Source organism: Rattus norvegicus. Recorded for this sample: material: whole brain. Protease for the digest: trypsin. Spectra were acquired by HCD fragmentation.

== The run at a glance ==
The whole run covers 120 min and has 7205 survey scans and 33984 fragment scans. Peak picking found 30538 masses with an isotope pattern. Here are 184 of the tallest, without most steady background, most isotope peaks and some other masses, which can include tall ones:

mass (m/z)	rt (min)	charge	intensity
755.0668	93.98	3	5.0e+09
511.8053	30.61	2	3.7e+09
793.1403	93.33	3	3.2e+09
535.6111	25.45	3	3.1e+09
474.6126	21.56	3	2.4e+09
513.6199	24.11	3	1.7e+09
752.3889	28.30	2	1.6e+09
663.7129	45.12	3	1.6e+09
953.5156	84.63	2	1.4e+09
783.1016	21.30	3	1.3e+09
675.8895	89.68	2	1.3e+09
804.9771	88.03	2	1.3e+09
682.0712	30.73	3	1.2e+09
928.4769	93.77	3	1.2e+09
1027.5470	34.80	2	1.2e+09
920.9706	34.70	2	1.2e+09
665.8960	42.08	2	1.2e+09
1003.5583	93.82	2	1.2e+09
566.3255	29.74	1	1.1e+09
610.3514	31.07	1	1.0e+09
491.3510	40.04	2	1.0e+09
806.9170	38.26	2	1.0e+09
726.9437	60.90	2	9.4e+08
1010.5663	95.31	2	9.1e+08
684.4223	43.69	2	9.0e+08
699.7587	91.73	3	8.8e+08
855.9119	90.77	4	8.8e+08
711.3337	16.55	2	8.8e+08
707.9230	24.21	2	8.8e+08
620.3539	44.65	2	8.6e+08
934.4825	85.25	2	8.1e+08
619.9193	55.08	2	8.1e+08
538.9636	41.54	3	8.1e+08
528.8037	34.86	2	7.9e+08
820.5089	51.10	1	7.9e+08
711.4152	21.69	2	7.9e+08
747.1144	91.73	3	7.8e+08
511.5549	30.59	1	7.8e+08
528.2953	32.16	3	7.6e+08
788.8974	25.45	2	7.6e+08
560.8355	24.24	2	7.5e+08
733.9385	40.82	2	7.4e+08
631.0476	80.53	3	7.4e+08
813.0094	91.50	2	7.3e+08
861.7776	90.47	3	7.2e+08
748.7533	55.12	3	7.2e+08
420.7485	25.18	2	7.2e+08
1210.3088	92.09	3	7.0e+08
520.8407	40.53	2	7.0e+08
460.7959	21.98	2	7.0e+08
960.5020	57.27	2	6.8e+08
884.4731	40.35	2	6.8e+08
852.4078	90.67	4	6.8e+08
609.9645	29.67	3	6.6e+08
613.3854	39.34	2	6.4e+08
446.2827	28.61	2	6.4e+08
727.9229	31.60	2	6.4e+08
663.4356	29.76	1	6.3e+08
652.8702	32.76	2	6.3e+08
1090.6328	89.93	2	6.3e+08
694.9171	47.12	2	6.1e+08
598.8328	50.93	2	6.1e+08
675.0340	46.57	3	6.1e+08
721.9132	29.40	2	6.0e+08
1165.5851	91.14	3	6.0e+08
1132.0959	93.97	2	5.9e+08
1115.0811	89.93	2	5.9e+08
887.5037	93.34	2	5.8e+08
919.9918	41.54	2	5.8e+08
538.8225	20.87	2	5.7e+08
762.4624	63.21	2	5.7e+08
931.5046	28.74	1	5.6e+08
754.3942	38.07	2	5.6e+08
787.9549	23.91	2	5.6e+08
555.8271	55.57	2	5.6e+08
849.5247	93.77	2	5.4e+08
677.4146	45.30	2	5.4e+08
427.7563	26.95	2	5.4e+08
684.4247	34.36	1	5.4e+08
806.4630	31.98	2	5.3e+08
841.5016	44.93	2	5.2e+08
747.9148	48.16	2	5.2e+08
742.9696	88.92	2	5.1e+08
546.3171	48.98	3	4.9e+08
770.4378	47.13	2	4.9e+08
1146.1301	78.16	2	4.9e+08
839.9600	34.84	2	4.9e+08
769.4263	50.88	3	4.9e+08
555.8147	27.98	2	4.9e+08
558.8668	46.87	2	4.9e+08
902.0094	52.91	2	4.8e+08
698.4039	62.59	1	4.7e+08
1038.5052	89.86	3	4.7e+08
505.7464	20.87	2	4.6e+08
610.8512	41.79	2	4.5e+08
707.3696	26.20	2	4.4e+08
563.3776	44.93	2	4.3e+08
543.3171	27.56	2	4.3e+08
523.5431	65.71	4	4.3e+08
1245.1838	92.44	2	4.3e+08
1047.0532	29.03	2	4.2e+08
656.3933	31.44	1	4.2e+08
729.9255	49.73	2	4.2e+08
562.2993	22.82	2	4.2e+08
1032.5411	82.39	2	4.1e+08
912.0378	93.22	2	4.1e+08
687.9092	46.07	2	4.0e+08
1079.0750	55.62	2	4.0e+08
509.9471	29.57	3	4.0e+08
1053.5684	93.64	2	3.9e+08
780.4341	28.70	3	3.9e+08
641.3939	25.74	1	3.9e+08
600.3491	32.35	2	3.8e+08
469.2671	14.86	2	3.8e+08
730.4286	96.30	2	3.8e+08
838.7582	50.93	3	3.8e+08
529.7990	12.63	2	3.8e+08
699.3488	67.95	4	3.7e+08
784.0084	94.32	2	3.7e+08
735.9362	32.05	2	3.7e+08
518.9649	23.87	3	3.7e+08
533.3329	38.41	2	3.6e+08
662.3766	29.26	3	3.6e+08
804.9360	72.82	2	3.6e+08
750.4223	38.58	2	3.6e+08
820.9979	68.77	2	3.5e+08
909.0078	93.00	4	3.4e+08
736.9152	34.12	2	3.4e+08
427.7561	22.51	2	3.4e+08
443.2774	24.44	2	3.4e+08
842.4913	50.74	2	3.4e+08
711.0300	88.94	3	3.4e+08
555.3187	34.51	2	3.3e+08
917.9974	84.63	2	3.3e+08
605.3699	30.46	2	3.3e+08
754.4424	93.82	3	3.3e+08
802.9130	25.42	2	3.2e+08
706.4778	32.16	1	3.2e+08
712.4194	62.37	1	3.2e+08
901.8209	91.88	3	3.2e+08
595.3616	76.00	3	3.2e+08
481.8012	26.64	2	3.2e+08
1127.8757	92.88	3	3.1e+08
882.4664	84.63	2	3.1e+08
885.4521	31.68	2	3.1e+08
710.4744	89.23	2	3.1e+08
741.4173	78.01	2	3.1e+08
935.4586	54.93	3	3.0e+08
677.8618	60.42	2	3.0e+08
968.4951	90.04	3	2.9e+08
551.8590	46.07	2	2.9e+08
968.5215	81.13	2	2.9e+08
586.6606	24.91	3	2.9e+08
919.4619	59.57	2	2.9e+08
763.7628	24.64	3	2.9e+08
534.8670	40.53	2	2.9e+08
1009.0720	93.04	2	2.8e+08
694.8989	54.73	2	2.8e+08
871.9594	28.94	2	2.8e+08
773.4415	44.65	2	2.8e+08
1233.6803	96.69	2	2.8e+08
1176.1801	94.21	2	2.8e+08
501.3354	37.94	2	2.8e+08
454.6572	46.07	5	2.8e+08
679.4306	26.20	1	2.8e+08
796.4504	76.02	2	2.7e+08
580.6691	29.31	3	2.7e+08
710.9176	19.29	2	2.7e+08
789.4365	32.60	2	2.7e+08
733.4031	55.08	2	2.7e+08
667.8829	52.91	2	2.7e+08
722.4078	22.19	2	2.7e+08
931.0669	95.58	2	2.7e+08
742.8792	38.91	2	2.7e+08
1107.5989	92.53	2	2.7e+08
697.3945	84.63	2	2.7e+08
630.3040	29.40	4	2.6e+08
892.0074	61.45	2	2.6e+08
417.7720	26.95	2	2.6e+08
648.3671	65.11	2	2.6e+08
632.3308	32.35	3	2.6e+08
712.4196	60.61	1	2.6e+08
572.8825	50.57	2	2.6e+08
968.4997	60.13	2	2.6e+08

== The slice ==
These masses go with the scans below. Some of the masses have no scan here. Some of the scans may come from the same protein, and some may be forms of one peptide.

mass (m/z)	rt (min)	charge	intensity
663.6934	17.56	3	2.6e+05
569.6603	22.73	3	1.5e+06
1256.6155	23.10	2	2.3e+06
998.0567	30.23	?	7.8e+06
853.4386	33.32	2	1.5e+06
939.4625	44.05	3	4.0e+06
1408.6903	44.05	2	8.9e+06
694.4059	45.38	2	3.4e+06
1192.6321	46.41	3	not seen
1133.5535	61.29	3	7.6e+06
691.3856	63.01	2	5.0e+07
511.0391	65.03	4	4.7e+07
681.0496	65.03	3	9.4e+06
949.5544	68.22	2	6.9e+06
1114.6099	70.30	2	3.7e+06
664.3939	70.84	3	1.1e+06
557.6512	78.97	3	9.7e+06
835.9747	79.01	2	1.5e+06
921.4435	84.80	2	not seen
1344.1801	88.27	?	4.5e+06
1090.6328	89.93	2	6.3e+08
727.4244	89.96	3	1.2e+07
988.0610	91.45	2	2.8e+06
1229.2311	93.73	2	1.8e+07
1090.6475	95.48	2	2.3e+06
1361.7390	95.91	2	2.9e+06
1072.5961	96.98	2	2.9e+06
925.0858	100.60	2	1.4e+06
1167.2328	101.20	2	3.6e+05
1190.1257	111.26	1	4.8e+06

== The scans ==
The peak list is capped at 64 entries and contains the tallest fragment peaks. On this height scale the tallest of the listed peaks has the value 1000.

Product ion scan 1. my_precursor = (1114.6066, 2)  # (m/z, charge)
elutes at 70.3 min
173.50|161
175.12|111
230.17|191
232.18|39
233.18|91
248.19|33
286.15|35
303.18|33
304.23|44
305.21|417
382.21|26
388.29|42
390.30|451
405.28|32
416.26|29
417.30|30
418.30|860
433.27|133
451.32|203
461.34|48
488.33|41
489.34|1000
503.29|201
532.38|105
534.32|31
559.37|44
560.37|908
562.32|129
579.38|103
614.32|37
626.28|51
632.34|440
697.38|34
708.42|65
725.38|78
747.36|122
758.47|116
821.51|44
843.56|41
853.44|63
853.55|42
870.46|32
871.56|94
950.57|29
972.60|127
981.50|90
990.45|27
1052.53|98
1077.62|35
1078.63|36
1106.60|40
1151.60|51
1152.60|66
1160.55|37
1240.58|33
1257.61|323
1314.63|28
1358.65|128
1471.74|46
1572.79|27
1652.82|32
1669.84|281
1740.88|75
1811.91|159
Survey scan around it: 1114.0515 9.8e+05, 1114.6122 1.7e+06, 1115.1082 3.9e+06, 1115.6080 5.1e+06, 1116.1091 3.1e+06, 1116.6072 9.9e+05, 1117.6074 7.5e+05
Assigned peaks: y1+ +K(+304.21) (451.32) | y2+ +Q (579.38) | y3+ +E (708.42) | y4+ +L (821.51) | y6+ +QQ (1077.62) | b1+ +(+304.21)-Q (433.27) | b2+ +E (562.32) | b3+ +Y (725.38) | b4+ +Q (853.44) | b5+ +Q (981.50) | b6+ +A (1052.53) | b7+ +V (1151.60) | a1+ (405.28) | a2+ (534.32) | a3+ (697.38) | intact tag (305.21) | y6+ iso1 (1078.63) | b7+ iso1 (1152.60)
Candidates, best first:
1. (+304.21)-QEYQQAVQQLEQK(+304.21) - 90%
Protein: Nucleobindin-2 (Nucb2, Q9JI85)

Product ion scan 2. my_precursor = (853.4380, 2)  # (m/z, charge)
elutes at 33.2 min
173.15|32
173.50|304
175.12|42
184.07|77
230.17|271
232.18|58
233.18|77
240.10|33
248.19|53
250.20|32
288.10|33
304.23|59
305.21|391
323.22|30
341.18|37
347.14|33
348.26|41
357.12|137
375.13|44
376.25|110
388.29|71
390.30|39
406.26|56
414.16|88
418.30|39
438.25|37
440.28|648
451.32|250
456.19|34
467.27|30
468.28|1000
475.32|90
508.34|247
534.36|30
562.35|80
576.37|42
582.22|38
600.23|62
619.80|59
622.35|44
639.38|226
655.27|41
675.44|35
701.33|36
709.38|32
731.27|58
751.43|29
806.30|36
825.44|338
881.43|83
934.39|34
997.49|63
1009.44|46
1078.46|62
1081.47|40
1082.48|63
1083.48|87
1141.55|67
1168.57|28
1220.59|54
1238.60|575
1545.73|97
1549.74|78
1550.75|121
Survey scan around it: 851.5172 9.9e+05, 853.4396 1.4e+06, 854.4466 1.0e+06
Assigned peaks: y1+ +K(+304.21) (451.32) | y2+ +G (508.34) | y3+ +M (639.38) | y5+ +GE (825.44) | y7+ +GD (997.49) | y9+ +GS (1141.55) | y10+ +P (1238.60) | y10++ (619.80) | b1+ +(+304.21)-Y (468.28) | b3+ +PG (622.35) | b4+ +S (709.38) | b6+ +GD (881.43) | y10-H2O+ (1220.59) | a1+ (440.28) | int. GEMG (375.13) | int. PGSGD (414.16) | intact tag (305.21)
Candidates, best first:
1. (+304.21)-YPGSGDGEMGK(+304.21) - 99%
Protein: GDP-mannose 4,6 dehydratase (Gmds, F7FFK9)

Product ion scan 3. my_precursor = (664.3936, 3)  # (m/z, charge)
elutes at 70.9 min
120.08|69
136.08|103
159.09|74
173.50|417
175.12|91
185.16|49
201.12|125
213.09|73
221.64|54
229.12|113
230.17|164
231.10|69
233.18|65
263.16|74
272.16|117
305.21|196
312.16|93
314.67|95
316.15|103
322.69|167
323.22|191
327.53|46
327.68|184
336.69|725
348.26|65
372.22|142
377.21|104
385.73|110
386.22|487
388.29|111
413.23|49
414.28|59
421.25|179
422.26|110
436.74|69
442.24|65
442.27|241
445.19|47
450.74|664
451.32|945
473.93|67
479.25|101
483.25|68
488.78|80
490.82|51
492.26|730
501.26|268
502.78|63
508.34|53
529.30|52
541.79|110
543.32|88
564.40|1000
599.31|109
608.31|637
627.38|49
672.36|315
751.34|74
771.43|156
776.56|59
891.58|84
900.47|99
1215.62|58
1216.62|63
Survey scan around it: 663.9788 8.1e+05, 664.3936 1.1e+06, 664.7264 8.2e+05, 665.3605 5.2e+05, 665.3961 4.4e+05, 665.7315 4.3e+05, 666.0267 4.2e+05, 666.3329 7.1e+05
Assigned peaks: y1+ +K(+304.21) (451.32) | y2+ +L (564.40) | y4+ +LV (776.56) | y5+ +D (891.58) | b1+ +(+304.21)-H (442.27) | b1++ (221.64) | b2+ +T (543.32) | b2++ (272.16) | b3+ +E (672.36) | b3++ (336.69) | b4+ +V (771.43) | b4++ (386.22) | b5+ +E (900.47) | b5++ (450.74) | b6++ +T (501.26) | b8+ +VD (1215.62) | b8++ (608.31) | b2-H2O++ (263.16) | b3-H2O++ (327.68) | b4-H2O++ (377.21) | b6-H2O++ (492.26) | b7-H2O++ (541.79) | b8-H2O++ (599.31) | a1+ (414.28) | int. TV (201.12) | int. TE-H2O (213.09) | int. EV (229.12) | int. TE (231.10) | int. TVD (316.15) | int. ETVD (445.19) | intact tag (305.21) | b8+ iso1 (1216.62)
Candidates, best first:
1. (+304.21)-HTEVETVDLVLK(+304.21) - 99%
Protein: DENN domain containing 6A (Dennd6a, D4A544)

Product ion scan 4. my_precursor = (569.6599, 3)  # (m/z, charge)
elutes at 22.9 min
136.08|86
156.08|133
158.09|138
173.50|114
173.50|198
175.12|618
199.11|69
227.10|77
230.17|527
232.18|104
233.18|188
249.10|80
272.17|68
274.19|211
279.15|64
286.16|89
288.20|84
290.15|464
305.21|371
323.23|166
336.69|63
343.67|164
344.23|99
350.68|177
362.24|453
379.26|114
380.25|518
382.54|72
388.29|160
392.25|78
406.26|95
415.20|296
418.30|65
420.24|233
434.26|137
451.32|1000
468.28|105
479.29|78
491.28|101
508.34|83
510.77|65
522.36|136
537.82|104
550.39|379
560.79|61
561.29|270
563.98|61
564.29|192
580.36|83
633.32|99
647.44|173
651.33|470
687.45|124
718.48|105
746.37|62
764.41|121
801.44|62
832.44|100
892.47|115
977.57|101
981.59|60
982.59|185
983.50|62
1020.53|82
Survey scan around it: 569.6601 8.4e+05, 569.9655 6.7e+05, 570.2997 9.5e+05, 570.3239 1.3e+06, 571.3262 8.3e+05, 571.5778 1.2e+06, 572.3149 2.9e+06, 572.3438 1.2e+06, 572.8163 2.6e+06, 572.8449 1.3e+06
Assigned peaks: y1+ +K(+304.21) (451.32) | y2+ +V (550.39) | y3+ +H (687.45) | y3++ (344.23) | y8+++ (420.24) | b1+ +(+304.21)-S (392.25) | b3+ +GD (564.29) | b4+ +S (651.33) | b5+ +I (764.41) | b6+ +Q (892.47) | b7+ +Q (1020.53) | b4-H2O+ (633.32) | precursor-NH3+++ (563.98) | intact tag (305.21)
Candidates, best first:
1. (+304.21)-SGDSIQQHVK(+304.21) - 99%
Protein: Phosphodiesterase (Pde8b, A0A8I5ZTX5)

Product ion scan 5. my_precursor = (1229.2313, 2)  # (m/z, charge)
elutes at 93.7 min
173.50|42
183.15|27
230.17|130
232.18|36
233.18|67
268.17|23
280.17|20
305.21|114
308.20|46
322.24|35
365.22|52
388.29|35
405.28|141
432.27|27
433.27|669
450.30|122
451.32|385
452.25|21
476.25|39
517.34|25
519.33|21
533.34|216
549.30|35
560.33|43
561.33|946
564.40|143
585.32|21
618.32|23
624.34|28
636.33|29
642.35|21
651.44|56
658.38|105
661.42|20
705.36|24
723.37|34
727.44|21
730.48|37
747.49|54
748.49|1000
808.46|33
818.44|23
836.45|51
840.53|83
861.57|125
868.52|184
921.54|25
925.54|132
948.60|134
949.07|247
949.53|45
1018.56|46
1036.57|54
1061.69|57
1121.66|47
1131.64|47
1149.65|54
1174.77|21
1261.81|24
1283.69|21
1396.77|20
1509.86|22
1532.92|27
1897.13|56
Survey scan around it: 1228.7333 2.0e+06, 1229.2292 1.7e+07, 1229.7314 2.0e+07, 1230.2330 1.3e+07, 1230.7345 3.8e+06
Assigned peaks: y1+ +K(+304.21) (451.32) | y2+ +L (564.40) | y3+ +S (651.44) | y4+ +P (748.49) | y5+ +L (861.57) | y6+ +S (948.60) | y7+ +L (1061.69) | y8+ +L (1174.77) | y9+ +S (1261.81) | y12+ +PSS (1532.92) | y16+ (1897.13) | y16++ (949.07) | b1+ +(+304.21)-Q (433.27) | b2+ +Q (561.33) | b3+ +P (658.38) | b5+ +PL (868.52) | b6+ +G (925.54) | b10+ (1283.69) | b11+ +L (1396.77) | b12+ +L (1509.86) | y4-H2O+ (730.48) | a1+ (405.28) | a2+ (533.34) | a5+ (840.53) | int. PLG (268.17) | int. PPL (308.20) | int. PPLG (365.22) | int. PLGPS (452.25) | int. PPLGPS (549.30) | int. PSSSLL (585.32) | intact tag (305.21)
Candidates, best first:
1. (+304.21)-QQPPLGPSSSLLSLPSLK(+304.21) - 99%
Protein: TBC1 domain family, member 10b (Predicted) (Tbc1d10b, A6I9M3)

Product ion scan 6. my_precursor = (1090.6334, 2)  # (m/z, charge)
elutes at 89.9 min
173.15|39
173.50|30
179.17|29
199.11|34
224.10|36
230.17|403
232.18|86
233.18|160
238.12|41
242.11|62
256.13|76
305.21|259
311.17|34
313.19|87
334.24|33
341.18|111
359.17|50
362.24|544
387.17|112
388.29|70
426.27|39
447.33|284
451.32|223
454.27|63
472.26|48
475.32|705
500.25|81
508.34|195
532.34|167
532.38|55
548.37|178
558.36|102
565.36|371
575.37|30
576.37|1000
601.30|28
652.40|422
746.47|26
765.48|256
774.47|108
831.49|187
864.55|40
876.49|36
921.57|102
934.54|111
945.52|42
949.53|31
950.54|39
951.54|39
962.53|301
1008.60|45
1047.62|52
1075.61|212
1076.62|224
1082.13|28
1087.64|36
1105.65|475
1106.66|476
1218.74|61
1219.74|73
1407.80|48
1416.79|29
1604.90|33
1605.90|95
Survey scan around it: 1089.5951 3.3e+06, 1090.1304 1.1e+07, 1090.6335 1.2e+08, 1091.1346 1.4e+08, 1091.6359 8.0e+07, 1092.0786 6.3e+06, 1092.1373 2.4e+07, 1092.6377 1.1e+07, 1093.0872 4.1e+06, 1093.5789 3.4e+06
Assigned peaks: y1+ +K(+304.21) (451.32) | y2+ +G (508.34) | y3+ +G (565.36) | y4+ +S (652.40) | y5+ +L (765.48) | y6+ +V (864.55) | y7+ +G (921.57) | y8+ +S (1008.60) | y9+ +P (1105.65) | y10+ +L (1218.74) | y14+ (1604.90) | b1+ +(+304.21)-G (362.24) | b2+ +L (475.32) | b3+ +T (576.37) | b5+ +PT (774.47) | b6+ +G (831.49) | b7+ +M (962.53) | b8+ +L (1075.61) | y9-H2O+ (1087.64) | b3-H2O+ (558.36) | a1+ (334.24) | a2+ (447.33) | a3+ (548.37) | a5+ (746.47) | a7+ (934.54) | a8+ (1047.62) | precursor-NH3++ (1082.13) | int. TP (199.11) | int. PSG-H2O (224.10) | int. PTG-H2O (238.12) | int. PSG (242.11) | int. PTG (256.13) | int. PSGV (341.18) | int. PTGM (387.17) | int. PSGVL (454.27) | int. PTGML (500.25) | intact tag (305.21) | b8+ iso1 (1076.62) | y9+ iso1 (1106.66) | y10+ iso1 (1219.74)
Candidates, best first:
1. (+304.21)-GLTPTGMLPSGVLSGGK(+304.21) - 99%
Protein: Protein phosphatase 3 catalytic subunit alpha (Ppp3ca, P63329)

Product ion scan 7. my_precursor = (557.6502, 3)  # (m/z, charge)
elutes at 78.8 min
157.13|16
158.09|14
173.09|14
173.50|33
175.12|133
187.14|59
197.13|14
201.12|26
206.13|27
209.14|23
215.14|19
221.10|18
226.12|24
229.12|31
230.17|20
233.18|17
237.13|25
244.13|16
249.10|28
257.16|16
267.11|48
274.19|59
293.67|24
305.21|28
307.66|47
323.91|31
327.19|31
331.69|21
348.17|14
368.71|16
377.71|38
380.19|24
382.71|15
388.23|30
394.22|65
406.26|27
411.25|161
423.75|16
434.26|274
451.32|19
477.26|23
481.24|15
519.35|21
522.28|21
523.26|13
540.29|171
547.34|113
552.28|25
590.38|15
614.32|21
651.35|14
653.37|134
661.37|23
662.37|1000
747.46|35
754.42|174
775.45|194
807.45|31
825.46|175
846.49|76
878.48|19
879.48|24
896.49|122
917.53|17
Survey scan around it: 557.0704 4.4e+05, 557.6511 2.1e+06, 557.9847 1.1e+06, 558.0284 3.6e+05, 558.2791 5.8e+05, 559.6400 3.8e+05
Assigned peaks: y1+ +R (175.12) | y2+ +V (274.19) | y3+ +H (411.25) | y3++ (206.13) | y4+ +E (540.29) | y5+ +L (653.37) | y5++ (327.19) | y6+ +T (754.42) | y6++ (377.71) | y7+ +A (825.46) | y8+ +A (896.49) | b1+ +(+304.21)-E (434.26) | b2+ +I (547.34) | b3+ +D (662.37) | b4+ +I (775.45) | b5+ +A (846.49) | b6+ +A (917.53) | y1-NH3+ (158.09) | y2-NH3+ (257.16) | y3-NH3+ (394.22) | y4-H2O+ (522.28) | y4-NH3+ (523.26) | y6-H2O++ (368.71) | y7-H2O+ (807.45) | y8-H2O+ (878.48) | a1+ (406.26) | a2+ (519.35) | a4+ (747.46) | int. AT (173.09) | int. TL-CO (187.14) | int. TL-H2O (197.13) | int. ID-CO (201.12) | int. HV-CO (209.14) | int. TL (215.14) | int. AAT-H2O (226.12) | int. ID (229.12) | int. HV (237.13) | int. AAT (244.13) | int. EH-H2O (249.10) | int. EH (267.11) | int. LEH (380.19) | int. TLEH (481.24) | intact tag (305.21)
Candidates, best first:
1. (+304.21)-EIDIAATLEHVR - 99%
Protein: Receptor-type tyrosine-protein phosphatase-like N (Ptprn, Q63259)

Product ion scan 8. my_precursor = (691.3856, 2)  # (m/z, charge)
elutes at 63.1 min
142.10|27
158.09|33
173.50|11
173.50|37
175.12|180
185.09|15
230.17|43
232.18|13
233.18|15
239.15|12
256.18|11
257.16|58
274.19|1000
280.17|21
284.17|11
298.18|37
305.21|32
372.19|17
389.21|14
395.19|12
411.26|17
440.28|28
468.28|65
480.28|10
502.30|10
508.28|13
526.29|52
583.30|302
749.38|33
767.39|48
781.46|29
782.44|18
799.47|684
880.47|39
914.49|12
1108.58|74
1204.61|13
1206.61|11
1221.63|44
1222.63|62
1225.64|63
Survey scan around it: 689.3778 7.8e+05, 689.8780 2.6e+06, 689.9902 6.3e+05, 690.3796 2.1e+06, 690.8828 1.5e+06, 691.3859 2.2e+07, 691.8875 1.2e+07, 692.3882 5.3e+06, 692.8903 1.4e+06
Assigned peaks: y1+ +R (175.12) | y2+ +V (274.19) | y3+ +D (389.21) | y4+ +L (502.30) | y7+ +PSL (799.47) | y8+ +D (914.49) | b1+ +(+304.21)-Y (468.28) | b2+ +D (583.30) | b4+ +PS (767.39) | b5+ +L (880.47) | b7+ +LD (1108.58) | y1-NH3+ (158.09) | y2-H2O+ (256.18) | y2-NH3+ (257.16) | y3-NH3+ (372.19) | y7-H2O+ (781.46) | y7-NH3+ (782.44) | b4-H2O+ (749.38) | a1+ (440.28) | int. PS (185.09) | int. PSL-H2O (280.17) | int. PSL (298.18) | int. PSLL (411.26) | int. PSLLD (526.29) | intact tag (305.21)
Candidates, best first:
1. (+304.21)-YDPSLLDVR - 99%
Protein: Carbonic anhydrase-related protein (Ca8, Q5PPN4)

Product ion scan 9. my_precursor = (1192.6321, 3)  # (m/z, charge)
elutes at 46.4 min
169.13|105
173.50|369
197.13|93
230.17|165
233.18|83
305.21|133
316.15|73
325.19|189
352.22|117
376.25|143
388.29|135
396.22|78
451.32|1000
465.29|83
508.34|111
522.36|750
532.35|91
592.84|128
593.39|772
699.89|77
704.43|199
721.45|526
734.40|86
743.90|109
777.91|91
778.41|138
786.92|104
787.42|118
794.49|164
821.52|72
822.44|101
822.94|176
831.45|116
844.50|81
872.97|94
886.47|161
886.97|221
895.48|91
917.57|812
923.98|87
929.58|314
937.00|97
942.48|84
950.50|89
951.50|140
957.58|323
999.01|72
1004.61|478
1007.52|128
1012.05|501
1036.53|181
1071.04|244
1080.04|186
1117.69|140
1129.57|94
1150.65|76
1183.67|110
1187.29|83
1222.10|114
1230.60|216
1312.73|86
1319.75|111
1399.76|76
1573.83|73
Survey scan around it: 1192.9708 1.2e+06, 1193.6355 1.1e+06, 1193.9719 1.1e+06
Assigned peaks: y1+ +K(+304.21) (451.32) | y2+ +A (522.36) | y3+ +A (593.39) | y4+ +Q (721.45) | y6+ +PV (917.57) | y7+ +S (1004.61) | y8+ +I (1117.69) | y10+ +SD (1319.75) | b1+ +(+304.21)-A (376.25) | b2+ +R (532.35) | b5+ +PSQ (844.50) | b6+ +L (957.58) | b8+ +PE (1183.67) | b10++ +QS (699.89) | b12++ +SS (786.92) | b13++ +A (822.44) | b14++ +Q (886.47) | b15++ +Q (950.50) | b16++ +N (1007.52) | y4-NH3+ (704.43) | b11-H2O++ (734.40) | b12-H2O++ (777.91) | b16-NH3++ (999.01) | b18-NH3++ (1071.04) | a6+ (929.58) | int. PV-CO (169.13) | int. PV (197.13) | int. SDI (316.15) | int. PVQ (325.19) | int. PVQA (396.22) | intact tag (305.21) | b12-H2O++ iso1 (778.41) | b12++ iso1 (787.42) | b13++ iso1 (822.94) | b14++ iso1 (886.97)
Candidates, best first:
1. (+304.21)-ARPSQLPEQSSSAQQNGSVSDISPVQAAK(+304.21) - 99%
Protein: Kinesin-like protein KIF2A (Kif2a, Q9WV63)

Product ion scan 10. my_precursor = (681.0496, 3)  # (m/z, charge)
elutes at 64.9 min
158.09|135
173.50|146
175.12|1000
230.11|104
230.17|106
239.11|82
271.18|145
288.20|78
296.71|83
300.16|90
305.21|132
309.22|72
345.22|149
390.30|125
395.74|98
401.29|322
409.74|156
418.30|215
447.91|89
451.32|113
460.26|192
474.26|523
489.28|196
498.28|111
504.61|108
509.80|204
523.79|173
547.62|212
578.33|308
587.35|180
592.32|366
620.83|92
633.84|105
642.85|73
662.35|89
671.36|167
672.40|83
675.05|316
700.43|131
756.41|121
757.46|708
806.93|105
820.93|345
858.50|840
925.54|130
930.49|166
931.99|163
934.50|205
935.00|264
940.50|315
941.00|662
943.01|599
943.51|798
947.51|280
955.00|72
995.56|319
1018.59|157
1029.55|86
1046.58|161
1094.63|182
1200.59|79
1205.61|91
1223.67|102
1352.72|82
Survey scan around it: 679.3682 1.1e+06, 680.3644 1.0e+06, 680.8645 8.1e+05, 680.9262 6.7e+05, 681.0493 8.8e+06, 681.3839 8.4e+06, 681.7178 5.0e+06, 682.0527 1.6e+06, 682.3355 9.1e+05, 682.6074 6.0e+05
Assigned peaks: y1+ +R (175.12) | y2+ +L (288.20) | y3+ +L (401.29) | y5+ +GE (587.35) | y6+ +L (700.43) | y7+ +G (757.46) | y8+ +T (858.50) | y9+ +H (995.56) | y9++ (498.28) | y10+ +V (1094.63) | y11+ +E (1223.67) | y12+ +E (1352.72) | b1+ +(+304.21)-L (418.30) | b3++ +RD (345.22) | b4++ +E (409.74) | b5+ +E (947.51) | b5++ (474.26) | b6+ +V (1046.58) | b6++ (523.79) | b7++ +H (592.32) | b8++ +T (642.85) | b9++ +G (671.36) | b11++ +LG (756.41) | b12++ +E (820.93) | y1-NH3+ (158.09) | y2-NH3+ (271.18) | y9-H2O++ (489.28) | b3-NH3+ (672.40) | b5-NH3+ (930.49) | b6-NH3+ (1029.55) | b8-H2O++ (633.84) | b9-H2O++ (662.35) | a1+ (390.30) | a6+ (1018.59) | precursor-H2O+++ (675.05) | int. HT (239.11) | int. LGE (300.16) | intact tag (305.21)
Candidates, best first:
1. (+304.21)-LRDEEVHTGLGELLR - 99%
Protein: Serpin H1 (Serpinh1, A6I6G9)

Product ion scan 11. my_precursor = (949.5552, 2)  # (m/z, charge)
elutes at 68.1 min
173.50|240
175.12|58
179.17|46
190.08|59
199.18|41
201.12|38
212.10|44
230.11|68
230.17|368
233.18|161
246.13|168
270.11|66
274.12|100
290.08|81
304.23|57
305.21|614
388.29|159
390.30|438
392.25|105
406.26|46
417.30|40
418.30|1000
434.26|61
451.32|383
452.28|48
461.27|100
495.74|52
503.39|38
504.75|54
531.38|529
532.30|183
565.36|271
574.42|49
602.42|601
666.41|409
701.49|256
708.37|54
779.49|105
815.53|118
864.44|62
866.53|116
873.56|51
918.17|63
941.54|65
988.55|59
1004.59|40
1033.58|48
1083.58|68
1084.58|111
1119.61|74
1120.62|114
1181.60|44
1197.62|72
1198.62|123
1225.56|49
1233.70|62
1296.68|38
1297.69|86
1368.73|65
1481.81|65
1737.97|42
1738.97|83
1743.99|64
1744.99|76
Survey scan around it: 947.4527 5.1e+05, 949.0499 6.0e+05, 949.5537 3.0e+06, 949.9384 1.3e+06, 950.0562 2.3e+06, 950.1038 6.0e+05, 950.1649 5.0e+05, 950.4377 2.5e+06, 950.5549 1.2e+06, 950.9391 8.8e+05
Assigned peaks: y1+ +K(+304.21) (451.32) | y2+ +N (565.36) | y3+ +T (666.41) | y4+ +I (779.49) | y5+ +S (866.53) | y7+ +GC(+57.02) (1083.58) | y8+ +N (1197.62) | y9+ +V (1296.68) | b1+ +(+304.21)-I (418.30) | b2+ +L (531.38) | b3+ +A (602.42) | b4+ +V (701.49) | b5+ +N (815.53) | b8+ +GC(+57.02)S (1119.61) | a1+ (390.30) | a2+ (503.39) | a3+ (574.42) | int. SI (201.12) | intact tag (305.21)
Candidates, best first:
1. (+304.21)-ILAVNGC(+57.02)SITNK(+304.21) - 99%
Protein: Membrane-associated guanylate kinase, WW and PDZ domain-containing protein 1 (Magi1, Q4L1J4)

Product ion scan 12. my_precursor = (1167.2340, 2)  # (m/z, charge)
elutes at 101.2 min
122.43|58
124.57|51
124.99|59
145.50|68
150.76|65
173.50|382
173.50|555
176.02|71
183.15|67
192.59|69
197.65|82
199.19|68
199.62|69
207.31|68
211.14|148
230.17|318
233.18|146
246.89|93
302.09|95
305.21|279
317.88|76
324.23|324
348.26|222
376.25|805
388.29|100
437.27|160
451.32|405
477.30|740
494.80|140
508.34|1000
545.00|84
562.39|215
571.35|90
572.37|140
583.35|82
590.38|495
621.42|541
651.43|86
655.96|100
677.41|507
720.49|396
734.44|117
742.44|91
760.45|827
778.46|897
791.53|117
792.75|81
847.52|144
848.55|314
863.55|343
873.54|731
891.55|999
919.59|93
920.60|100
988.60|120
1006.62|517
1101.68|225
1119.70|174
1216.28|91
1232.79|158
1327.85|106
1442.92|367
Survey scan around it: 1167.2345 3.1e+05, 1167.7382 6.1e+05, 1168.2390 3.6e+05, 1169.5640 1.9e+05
Assigned peaks: y1+ +K(+304.21) (451.32) | y2+ +G (508.34) | y3+ +L (621.42) | y4+ +V (720.49) | y5+ +A (791.53) | y6+ +G (848.55) | y7+ +A (919.59) | y8+ +S (1006.62) | y9+ +I (1119.70) | y10+ +L (1232.79) | y12+ +PL (1442.92) | b1+ +(+304.21)-A (376.25) | b2+ +T (477.30) | b3+ +I (590.38) | b4+ +S (677.41) | b5+ +T (778.46) | b6+ +L (891.55) | b7+ +P (988.60) | b8+ +L (1101.68) | b10+ +LI (1327.85) | b3-H2O+ (572.37) | b5-H2O+ (760.45) | b6-H2O+ (873.54) | a1+ (348.26) | a3+ (562.39) | a6+ (863.55) | int. LP-CO (183.15) | int. LP (211.14) | int. LPL (324.23) | intact tag (305.21) | y7+ iso1 (920.60)
Candidates, best first:
1. (+304.21)-ATISTLPLLISAGAVLGK(+304.21) - 99%
Protein: Blood group Rh(D) polypeptide (Rhd, O88298)

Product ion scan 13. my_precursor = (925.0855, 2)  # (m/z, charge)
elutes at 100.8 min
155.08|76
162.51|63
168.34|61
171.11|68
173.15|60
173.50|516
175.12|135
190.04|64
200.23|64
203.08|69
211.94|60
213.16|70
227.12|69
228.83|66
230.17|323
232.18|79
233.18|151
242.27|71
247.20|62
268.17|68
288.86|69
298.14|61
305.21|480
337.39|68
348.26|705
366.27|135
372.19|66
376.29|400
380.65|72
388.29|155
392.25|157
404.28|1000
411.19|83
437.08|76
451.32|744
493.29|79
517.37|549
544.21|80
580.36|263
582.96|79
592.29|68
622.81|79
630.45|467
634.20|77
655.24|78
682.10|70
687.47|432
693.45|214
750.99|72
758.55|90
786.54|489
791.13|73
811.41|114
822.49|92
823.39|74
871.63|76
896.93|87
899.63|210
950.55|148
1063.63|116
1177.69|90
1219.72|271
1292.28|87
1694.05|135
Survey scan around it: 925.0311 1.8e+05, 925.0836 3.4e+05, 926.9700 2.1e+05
Assigned peaks: y1+ +K(+304.21) (451.32) | y2+ +E (580.36) | y3+ +L (693.45) | y4+ +E (822.49) | y5+ +Q (950.55) | y6+ +I (1063.63) | y8+ +GV (1219.72) | b1+ +(+304.21)-V (404.28) | b2+ +L (517.37) | b3+ +L (630.45) | b4+ +G (687.47) | b5+ +V (786.54) | b6+ +I (899.63) | a1+ (376.29) | a5+ (758.55) | a6+ (871.63) | int. LG (171.11) | int. VI (213.16) | intact tag (305.21)
Candidates, best first:
1. (+304.21)-VLLGVIQELEK(+304.21) - 99%
Protein: Inhibitory synaptic factor 2A (Insyn2a, A0ABK0LF46)

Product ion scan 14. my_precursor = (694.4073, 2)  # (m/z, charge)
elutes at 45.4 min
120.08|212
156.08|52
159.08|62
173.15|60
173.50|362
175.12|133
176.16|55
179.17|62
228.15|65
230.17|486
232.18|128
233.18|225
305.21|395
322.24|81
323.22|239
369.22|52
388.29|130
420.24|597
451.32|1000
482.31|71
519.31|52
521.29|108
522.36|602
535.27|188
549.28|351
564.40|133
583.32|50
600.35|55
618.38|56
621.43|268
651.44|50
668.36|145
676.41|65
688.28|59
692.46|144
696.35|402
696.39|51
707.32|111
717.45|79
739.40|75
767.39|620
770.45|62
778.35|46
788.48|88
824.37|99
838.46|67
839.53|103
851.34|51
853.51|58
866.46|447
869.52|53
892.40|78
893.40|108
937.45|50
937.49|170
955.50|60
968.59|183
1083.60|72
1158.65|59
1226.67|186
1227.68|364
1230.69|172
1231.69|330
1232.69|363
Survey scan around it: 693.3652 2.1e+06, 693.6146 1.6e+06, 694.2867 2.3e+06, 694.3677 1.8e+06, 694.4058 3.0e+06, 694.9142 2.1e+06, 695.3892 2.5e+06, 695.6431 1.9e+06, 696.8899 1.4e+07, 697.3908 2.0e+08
Assigned peaks: y1+ +K(+304.21) (451.32) | y2+ +A (522.36) | y3+ +V (621.43) | y4+ +A (692.46) | y5+ +F (839.53) | b1+ +(+304.21)-D (420.24) | b2+ +E (549.28) | b3+ +F (696.35) | b4+ +A (767.39) | b5+ +V (866.46) | b6+ +A (937.49) | a2+ (521.29) | a3+ (668.36) | a4+ (739.40) | a5+ (838.46) | immonium F (120.08) | intact tag (305.21)
Candidates, best first:
1. (+304.21)-DEFAVAK(+304.21) - 98%
Protein: Alpha-2-macroglobulin (A2m, P06238)

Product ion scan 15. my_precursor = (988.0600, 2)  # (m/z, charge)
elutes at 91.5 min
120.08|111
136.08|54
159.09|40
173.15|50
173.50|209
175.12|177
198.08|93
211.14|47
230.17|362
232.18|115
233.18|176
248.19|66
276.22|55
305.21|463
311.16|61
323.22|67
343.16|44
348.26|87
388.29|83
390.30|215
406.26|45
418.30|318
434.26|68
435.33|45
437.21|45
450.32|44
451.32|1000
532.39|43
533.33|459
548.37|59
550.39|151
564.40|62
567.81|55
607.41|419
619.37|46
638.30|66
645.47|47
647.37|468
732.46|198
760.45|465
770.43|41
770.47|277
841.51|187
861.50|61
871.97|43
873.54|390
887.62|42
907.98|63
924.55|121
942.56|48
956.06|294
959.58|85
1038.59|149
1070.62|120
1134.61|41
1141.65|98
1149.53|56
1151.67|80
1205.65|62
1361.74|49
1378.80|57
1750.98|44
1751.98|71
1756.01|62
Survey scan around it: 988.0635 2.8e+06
Assigned peaks: y1+ +K(+304.21) (451.32) | y2+ +V (550.39) | y3+ +G (607.41) | y4+ +Y (770.47) | y5+ +A (841.51) | b1+ +(+304.21)-L (418.30) | b2+ +D (533.33) | b3+ +N (647.37) | b4+ +L (760.45) | b5+ +L (873.54) | b7+ +NM(+15.99) (1134.61) | b8+ +A (1205.65) | y6-CH4SO+ (924.55) | y7-CH4SO+ (1038.59) | y8-CH4SO+ (1151.67) | y10-CH4SO+ (1378.80) | b7-CH4SO+ (1070.62) | b8-CH4SO+ (1141.65) | b10-CH4SO+ (1361.74) | a1+ (390.30) | a3+ (619.37) | a4+ (732.46) | precursor-CH4SO++ (956.06) | int. DNL (343.16) | immonium Y (136.08) | intact tag (305.21)
Candidates, best first:
1. (+304.21)-LDNLLNM(+15.99)AYGVK(+304.21) - 99%
Protein: ELAV-like protein 4 (Elavl4, O09032) (or a close relative)

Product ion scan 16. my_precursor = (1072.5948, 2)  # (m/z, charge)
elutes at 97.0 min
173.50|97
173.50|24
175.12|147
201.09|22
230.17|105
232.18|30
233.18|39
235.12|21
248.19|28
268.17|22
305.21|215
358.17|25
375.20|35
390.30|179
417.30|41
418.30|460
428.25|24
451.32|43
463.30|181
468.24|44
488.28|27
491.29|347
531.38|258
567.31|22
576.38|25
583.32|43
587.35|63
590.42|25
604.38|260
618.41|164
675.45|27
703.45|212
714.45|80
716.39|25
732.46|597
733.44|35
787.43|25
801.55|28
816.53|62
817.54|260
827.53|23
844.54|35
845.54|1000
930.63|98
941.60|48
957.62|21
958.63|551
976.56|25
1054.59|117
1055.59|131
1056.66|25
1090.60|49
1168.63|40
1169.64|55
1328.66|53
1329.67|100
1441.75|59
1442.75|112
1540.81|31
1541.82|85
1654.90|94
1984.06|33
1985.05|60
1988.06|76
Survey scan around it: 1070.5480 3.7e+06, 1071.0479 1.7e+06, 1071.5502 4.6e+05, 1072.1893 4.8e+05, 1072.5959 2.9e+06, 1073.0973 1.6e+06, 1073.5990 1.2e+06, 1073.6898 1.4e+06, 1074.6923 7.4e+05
Assigned peaks: y1+ +R (175.12) | y3+ +AE (375.20) | y4+ +I (488.28) | y5+ +V (587.35) | y6+ +E (716.39) | y7+ +A (787.43) | y10+ +PGL (1054.59) | y11+ +N (1168.63) | y12+ +C(+57.02) (1328.66) | y13+ +L (1441.75) | y14+ +V (1540.81) | b1+ +(+304.21)-W (491.29) | b2+ +L (604.38) | b3+ +V (703.45) | b4+ +L (816.53) | b5+ +C(+57.02) (976.56) | b6+ +N (1090.60) | y3-NH3+ (358.17) | b7-H2O+ (1169.64) | a1+ (463.30) | a2+ (576.38) | a3+ (675.45) | int. PGL (268.17) | int. PGLAE (468.24) | int. PGLAEV (567.31) | intact tag (305.21) | y10+ iso1 (1055.59)
Candidates, best first:
1. (+304.21)-WLVLC(+57.02)NPGLAEVIAER - 99%
Protein: Glycogen phosphorylase, muscle form (Pygm, P09812)

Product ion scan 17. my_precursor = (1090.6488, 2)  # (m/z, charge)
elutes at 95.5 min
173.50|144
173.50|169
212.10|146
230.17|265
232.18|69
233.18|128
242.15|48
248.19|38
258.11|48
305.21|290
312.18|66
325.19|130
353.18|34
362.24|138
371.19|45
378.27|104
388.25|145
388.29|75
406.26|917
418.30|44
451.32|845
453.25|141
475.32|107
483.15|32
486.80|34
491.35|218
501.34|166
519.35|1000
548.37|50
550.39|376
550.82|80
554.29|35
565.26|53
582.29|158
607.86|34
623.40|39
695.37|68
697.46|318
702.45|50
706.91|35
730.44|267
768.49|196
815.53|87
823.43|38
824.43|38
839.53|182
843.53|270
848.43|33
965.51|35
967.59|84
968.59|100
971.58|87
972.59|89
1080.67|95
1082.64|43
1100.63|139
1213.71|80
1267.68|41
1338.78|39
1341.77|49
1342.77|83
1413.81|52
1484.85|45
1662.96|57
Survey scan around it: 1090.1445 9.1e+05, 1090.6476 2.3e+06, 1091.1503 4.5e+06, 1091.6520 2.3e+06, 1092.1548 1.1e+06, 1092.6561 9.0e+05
Assigned peaks: y1+ +K(+304.21) (451.32) | y2+ +V (550.39) | y3+ +F (697.46) | y4+ +A (768.49) | y5+ +A (839.53) | y6+ +Q (967.59) | y7+ +I (1080.67) | b1+ +(+304.21)-T (406.26) | b2+ +L (519.35) | b4+ +PN (730.44) | b5+ +I (843.53) | b6+ +Q (971.58) | b7+ +E (1100.63) | b8+ +I (1213.71) | b9+ +Q (1341.77) | b2-H2O+ (501.34) | a1+ (378.27) | a2+ (491.35) | a4+ (702.45) | a5+ (815.53) | int. PN (212.10) | int. IQ (242.15) | int. QE (258.11) | int. LPN (325.19) | int. IQE-H2O (353.18) | int. IQE (371.19) | int. PNIQ (453.25) | int. PNIQE (582.29) | int. PNIQEI (695.37) | intact tag (305.21) | y6+ iso1 (968.59) | b6+ iso1 (972.59)
Candidates, best first:
1. (+304.21)-TLPNIQEIQAAFVK(+304.21) - 99%
Protein: Myotubularin related protein 10 (Mtmr10, G3V810)

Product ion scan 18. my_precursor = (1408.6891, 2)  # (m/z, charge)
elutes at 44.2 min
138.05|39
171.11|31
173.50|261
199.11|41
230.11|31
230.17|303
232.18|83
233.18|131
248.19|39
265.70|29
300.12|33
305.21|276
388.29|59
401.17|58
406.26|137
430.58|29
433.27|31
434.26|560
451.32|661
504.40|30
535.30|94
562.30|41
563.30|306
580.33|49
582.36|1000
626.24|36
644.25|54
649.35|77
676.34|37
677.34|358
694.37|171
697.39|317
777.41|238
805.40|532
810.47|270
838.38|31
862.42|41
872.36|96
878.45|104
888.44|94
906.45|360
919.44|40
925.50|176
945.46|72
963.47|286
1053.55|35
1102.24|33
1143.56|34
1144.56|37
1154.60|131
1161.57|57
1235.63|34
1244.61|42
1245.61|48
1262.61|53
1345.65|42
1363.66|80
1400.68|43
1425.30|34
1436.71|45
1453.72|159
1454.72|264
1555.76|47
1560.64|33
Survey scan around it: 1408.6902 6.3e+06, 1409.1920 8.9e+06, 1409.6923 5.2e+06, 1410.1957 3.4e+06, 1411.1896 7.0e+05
Assigned peaks: y1+ +K(+304.21) (451.32) | y2+ +M (582.36) | y3+ +D (697.39) | y4+ +L (810.47) | y5+ +D (925.50) | y6+ +Q (1053.55) | y7+ +T (1154.60) | y10+ +PSD (1453.72) | b1+ +(+304.21)-E (434.26) | b2+ +E (563.30) | b3+ +N (677.34) | b4+ +Q (805.40) | b5+ +T (906.45) | b6+ +G (963.47) | b8+ +PT (1161.57) | b9+ +T (1262.61) | b10+ +T (1363.66) | b5-H2O+ (888.44) | b6-H2O+ (945.46) | b8-H2O+ (1143.56) | b9-H2O+ (1244.61) | b10-H2O+ (1345.65) | a1+ (406.26) | a2+ (535.30) | a3+ (649.35) | a4+ (777.41) | a5+ (878.45) | int. PT-CO (171.11) | int. PT (199.11) | int. QT (230.11) | int. PSD (300.12) | int. TPSD (401.17) | int. PSDTQD (644.25) | intact tag (305.21) | b8-H2O+ iso1 (1144.56) | b9-H2O+ iso1 (1245.61) | y10+ iso1 (1454.72)
Candidates, best first:
1. (+304.21)-EENQTGPTTTPSDTQDLDMK(+304.21) - 99%
Protein: Paralemmin-1 (Palm, Q920Q0)

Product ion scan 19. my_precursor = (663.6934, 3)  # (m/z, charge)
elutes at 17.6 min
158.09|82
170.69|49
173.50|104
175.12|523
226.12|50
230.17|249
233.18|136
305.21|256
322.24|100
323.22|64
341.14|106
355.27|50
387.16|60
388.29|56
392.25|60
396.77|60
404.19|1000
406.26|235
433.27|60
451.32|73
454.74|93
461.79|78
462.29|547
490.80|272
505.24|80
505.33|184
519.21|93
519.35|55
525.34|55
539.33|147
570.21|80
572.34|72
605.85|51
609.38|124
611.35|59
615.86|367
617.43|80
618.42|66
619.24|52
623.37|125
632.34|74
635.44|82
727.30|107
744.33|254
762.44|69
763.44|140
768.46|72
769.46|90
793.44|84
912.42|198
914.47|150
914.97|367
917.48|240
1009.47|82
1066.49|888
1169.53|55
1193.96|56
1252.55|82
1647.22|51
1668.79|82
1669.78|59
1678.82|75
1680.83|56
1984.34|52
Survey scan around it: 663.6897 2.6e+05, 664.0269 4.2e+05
Assigned peaks: y1+ +R (175.12) | y4+ +GGD (404.19) | y5+ +D (519.21) | y7+ +PQ (744.33) | y9+ +PA (912.42) | y10+ +P (1009.47) | y10++ (505.24) | y11+ +G (1066.49) | y13+ +AD (1252.55) | b3++ +(+304.21)-K(+304.21)AD (462.29) | b4++ +G (490.80) | b5++ +P (539.33) | b7++ +PA (623.37) | b10++ +PQD (793.44) | y1-NH3+ (158.09) | y4-NH3+ (387.16) | y7-NH3+ (727.30) | int. PQ (226.12) | int. PQD (341.14) | int. PQDGGD (570.21) | intact tag (305.21)
Candidates, best first:
1. (+304.21)-K(+304.21)ADGPPAPQDGGDR - 99%
Protein: TBC1 domain family, member 10b (Predicted) (Tbc1d10b, A6I9M3)

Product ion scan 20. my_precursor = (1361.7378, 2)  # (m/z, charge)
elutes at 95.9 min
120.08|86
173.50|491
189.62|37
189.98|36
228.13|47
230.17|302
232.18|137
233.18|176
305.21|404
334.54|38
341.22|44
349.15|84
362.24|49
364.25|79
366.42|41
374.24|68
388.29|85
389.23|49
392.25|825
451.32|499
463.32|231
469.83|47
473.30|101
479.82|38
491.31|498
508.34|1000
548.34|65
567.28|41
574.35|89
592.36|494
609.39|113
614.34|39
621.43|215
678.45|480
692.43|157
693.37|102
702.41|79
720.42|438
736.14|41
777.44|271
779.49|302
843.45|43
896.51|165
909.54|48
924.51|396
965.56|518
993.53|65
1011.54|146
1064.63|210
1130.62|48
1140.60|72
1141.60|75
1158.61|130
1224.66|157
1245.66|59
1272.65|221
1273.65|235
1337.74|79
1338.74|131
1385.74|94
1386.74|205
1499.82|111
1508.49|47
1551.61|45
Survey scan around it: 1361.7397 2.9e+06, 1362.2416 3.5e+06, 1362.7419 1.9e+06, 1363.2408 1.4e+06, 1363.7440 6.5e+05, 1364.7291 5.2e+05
Assigned peaks: y1+ +K(+304.21) (451.32) | y2+ +G (508.34) | y3+ +I (621.43) | y4+ +G (678.45) | y5+ +T (779.49) | y7+ +GE (965.56) | y8+ +V (1064.63) | y9+ +C(+57.02) (1224.66) | y10+ +L (1337.74) | b1+ +(+304.21)-S (392.25) | b2+ +V (491.31) | b3+ +T (592.36) | b4+ +Q (720.42) | b5+ +G (777.44) | b6+ +F (924.51) | b7+ +S (1011.54) | b8+ +F (1158.61) | b9+ +N (1272.65) | b10+ +I (1385.74) | b2-H2O+ (473.30) | b3-H2O+ (574.35) | b4-H2O+ (702.41) | b7-H2O+ (993.53) | b8-H2O+ (1140.60) | a1+ (364.25) | a2+ (463.32) | a4+ (692.43) | a6+ (896.51) | a8+ (1130.62) | int. NI (228.13) | int. NIL (341.22) | int. SFN (349.15) | immonium F (120.08) | intact tag (305.21) | b8-H2O+ iso1 (1141.60) | b9+ iso1 (1273.65)
Candidates, best first:
1. (+304.21)-SVTQGFSFNILC(+57.02)VGETGIGK(+304.21) - 99%
Protein: Septin-8 (Septin8, B0BNF1)

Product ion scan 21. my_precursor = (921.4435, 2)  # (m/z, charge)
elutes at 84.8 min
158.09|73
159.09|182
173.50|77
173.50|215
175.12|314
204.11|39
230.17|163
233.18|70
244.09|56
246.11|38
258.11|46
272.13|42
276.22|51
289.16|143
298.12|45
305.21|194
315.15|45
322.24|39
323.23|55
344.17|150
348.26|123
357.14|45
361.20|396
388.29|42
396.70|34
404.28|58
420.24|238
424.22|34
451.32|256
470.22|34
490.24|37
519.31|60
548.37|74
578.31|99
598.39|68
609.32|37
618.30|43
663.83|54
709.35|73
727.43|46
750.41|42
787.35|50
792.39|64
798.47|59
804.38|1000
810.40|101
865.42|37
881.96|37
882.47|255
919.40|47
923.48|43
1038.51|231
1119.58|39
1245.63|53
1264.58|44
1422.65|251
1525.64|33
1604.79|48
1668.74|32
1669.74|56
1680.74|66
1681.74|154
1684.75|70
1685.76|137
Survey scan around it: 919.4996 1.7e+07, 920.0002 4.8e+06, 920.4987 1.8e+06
Assigned peaks: y1+ +R (175.12) | y2+ +W (361.20) | y3+ +E (490.24) | y4+ +Q (618.30) | y5+ +W (804.38) | y6+ +D (919.40) | y9+ +MTI (1264.58) | y11+ +GT (1422.65) | b1+ +(+304.21)-D (420.24) | b3+ +GT (578.31) | b4+ +M (709.35) | b5+ +T (810.40) | b6+ +I (923.48) | b7+ +D (1038.51) | y1-NH3+ (158.09) | y2-NH3+ (344.17) | y5-NH3+ (787.35) | b5-H2O+ (792.39) | int. QE (258.11) | int. WQ (315.15) | immonium W (159.09) | intact tag (305.21)
Candidates, best first:
1. (+304.21)-DGTMTIDWQEWR - 99%
Protein: Mitochondrial adenyl nucleotide antiporter SLC25A23 (Slc25a23, M0R4V4)

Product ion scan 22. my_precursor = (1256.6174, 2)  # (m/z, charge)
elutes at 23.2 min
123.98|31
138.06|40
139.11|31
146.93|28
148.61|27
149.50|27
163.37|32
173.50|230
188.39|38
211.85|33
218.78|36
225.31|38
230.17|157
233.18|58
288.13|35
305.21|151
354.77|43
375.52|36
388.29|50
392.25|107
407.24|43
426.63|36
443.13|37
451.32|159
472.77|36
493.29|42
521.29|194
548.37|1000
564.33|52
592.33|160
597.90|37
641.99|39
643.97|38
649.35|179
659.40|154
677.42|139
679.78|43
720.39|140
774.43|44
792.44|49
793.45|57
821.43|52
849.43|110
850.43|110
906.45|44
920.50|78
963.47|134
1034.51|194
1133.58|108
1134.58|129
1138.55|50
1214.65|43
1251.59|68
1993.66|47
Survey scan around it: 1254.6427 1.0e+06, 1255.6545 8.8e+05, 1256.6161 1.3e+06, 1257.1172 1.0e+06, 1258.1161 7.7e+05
Assigned peaks: y1+ +K(+304.21) (451.32) | y2+ +P (548.37) | y3+ +E (677.42) | y4+ +D (792.44) | y5+ +Q (920.50) | y8+ +NGC(+57.02) (1251.59) | b1+ +(+304.21)-S (392.25) | b2+ +E (521.29) | b3+ +A (592.33) | b4+ +G (649.35) | b5+ +A (720.39) | b6+ +E (849.43) | b7+ +G (906.45) | b8+ +G (963.47) | b9+ +A (1034.51) | b10+ +V (1133.58) | y3-H2O+ (659.40) | y4-H2O+ (774.43) | a2+ (493.29) | a3+ (564.33) | a6+ (821.43) | intact tag (305.21) | b6+ iso1 (850.43) | b10+ iso1 (1134.58)
Candidates, best first:
1. (+304.21)-SEAGAEGGAVQNGC(+57.02)QDEPK(+304.21) - 99%
Protein: Adenylate cyclase type 9 (Adcy9, M0R5U4)

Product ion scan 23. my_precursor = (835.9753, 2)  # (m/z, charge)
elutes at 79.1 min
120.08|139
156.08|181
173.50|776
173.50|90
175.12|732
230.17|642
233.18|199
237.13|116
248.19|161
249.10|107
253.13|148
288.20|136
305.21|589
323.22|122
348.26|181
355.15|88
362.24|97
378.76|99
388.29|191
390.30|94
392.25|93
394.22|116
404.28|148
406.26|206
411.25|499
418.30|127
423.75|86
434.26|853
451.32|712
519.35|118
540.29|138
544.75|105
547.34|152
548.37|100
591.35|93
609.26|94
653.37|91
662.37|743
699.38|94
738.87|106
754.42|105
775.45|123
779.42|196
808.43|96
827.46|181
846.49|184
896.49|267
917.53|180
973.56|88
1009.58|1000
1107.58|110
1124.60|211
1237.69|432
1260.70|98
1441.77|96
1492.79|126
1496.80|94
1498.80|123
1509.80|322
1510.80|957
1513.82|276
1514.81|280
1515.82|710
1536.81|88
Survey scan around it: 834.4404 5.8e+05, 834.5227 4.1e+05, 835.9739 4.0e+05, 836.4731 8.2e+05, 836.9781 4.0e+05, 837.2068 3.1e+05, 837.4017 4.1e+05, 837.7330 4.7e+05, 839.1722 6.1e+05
Same neutral mass as scan 7, in a different charge state and at about the same time. The peaks in common include that scan's b5+, b6+, y1+, y3+, y4+, y5+, y6+ and y8+.
Assigned peaks: y1+ +R (175.12) | y3+ +HV (411.25) | y4+ +E (540.29) | y5+ +L (653.37) | y6+ +T (754.42) | y8+ +AA (896.49) | y9+ +I (1009.58) | y10+ +D (1124.60) | y11+ +I (1237.69) | b1+ +(+304.21)-E (434.26) | b2+ +I (547.34) | b3+ +D (662.37) | b4+ +I (775.45) | b5+ +A (846.49) | b6+ +A (917.53) | b9+ +TLE (1260.70) | b10++ +H (699.38) | y3-NH3+ (394.22) | y7-NH3+ (808.43) | y10-NH3+ (1107.58) | a1+ (406.26) | a2+ (519.35) | precursor-NH3++ (827.46) | int. HV (237.13) | intact tag (305.21)
Candidates, best first:
1. (+304.21)-EIDIAATLEHVR - 99%
Protein: Receptor-type tyrosine-protein phosphatase-like N (Ptprn, Q63259)

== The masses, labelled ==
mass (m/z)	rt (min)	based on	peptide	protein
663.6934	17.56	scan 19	(+304.21)-K(+304.21)ADGPPAPQDGGDR	Tbc1d10b
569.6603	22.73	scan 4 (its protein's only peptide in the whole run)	(+304.21)-SGDSIQQHVK(+304.21)	Pde8b (rests on one peptide)
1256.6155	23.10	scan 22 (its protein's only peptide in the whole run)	(+304.21)-SEAGAEGGAVQNGC(+57.02)QDEPK(+304.21)	Adcy9 (rests on one peptide)
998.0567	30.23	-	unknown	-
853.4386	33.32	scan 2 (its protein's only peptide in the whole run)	(+304.21)-YPGSGDGEMGK(+304.21)	Gmds (rests on one peptide)
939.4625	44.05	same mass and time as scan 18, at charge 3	(+304.21)-EENQTGPTTTPSDTQDLDMK(+304.21)	Palm
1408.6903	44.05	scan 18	(+304.21)-EENQTGPTTTPSDTQDLDMK(+304.21)	Palm
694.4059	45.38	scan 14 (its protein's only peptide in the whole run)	(+304.21)-DEFAVAK(+304.21)	A2m (rests on one peptide)
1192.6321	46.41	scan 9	(+304.21)-ARPSQLPEQSSSAQQNGSVSDISPVQAAK(+304.21)	Kif2a
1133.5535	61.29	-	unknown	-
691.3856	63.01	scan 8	(+304.21)-YDPSLLDVR	Ca8
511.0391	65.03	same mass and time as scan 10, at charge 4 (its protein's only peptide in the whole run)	(+304.21)-LRDEEVHTGLGELLR	Serpinh1 (rests on one peptide)
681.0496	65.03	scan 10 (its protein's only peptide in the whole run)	(+304.21)-LRDEEVHTGLGELLR	Serpinh1 (rests on one peptide)
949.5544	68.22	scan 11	(+304.21)-ILAVNGC(+57.02)SITNK(+304.21)	Magi1
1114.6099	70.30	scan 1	(+304.21)-QEYQQAVQQLEQK(+304.21)	Nucb2
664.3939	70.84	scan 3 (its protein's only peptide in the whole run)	(+304.21)-HTEVETVDLVLK(+304.21)	Dennd6a (rests on one peptide)
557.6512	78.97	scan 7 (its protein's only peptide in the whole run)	(+304.21)-EIDIAATLEHVR	Ptprn (rests on one peptide)
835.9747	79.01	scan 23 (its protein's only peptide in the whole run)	(+304.21)-EIDIAATLEHVR	Ptprn (rests on one peptide)
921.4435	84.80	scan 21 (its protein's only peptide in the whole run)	(+304.21)-DGTMTIDWQEWR	Slc25a23 (rests on one peptide)
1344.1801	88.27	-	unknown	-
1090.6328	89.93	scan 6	(+304.21)-GLTPTGMLPSGVLSGGK(+304.21)	Ppp3ca
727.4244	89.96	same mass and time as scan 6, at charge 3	(+304.21)-GLTPTGMLPSGVLSGGK(+304.21)	Ppp3ca
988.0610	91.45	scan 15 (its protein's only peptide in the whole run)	(+304.21)-LDNLLNM(+15.99)AYGVK(+304.21)	Elavl4 (or a close relative) (rests on one peptide)
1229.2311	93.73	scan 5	(+304.21)-QQPPLGPSSSLLSLPSLK(+304.21)	Tbc1d10b
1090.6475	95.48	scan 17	(+304.21)-TLPNIQEIQAAFVK(+304.21)	Mtmr10
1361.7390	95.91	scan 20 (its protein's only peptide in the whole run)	(+304.21)-SVTQGFSFNILC(+57.02)VGETGIGK(+304.21)	Septin8 (rests on one peptide)
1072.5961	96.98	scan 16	(+304.21)-WLVLC(+57.02)NPGLAEVIAER	Pygm
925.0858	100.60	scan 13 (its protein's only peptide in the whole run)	(+304.21)-VLLGVIQELEK(+304.21)	Insyn2a (rests on one peptide)
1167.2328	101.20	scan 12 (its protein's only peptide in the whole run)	(+304.21)-ATISTLPLLISAGAVLGK(+304.21)	Rhd (rests on one peptide)
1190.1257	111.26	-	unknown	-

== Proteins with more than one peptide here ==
- Scans 5 and 19: 2 peptides of TBC1 domain family, member 10b (Predicted) (Tbc1d10b, A6I9M3). These scans cover residues 632-649 and 771-784 of its 795 residues.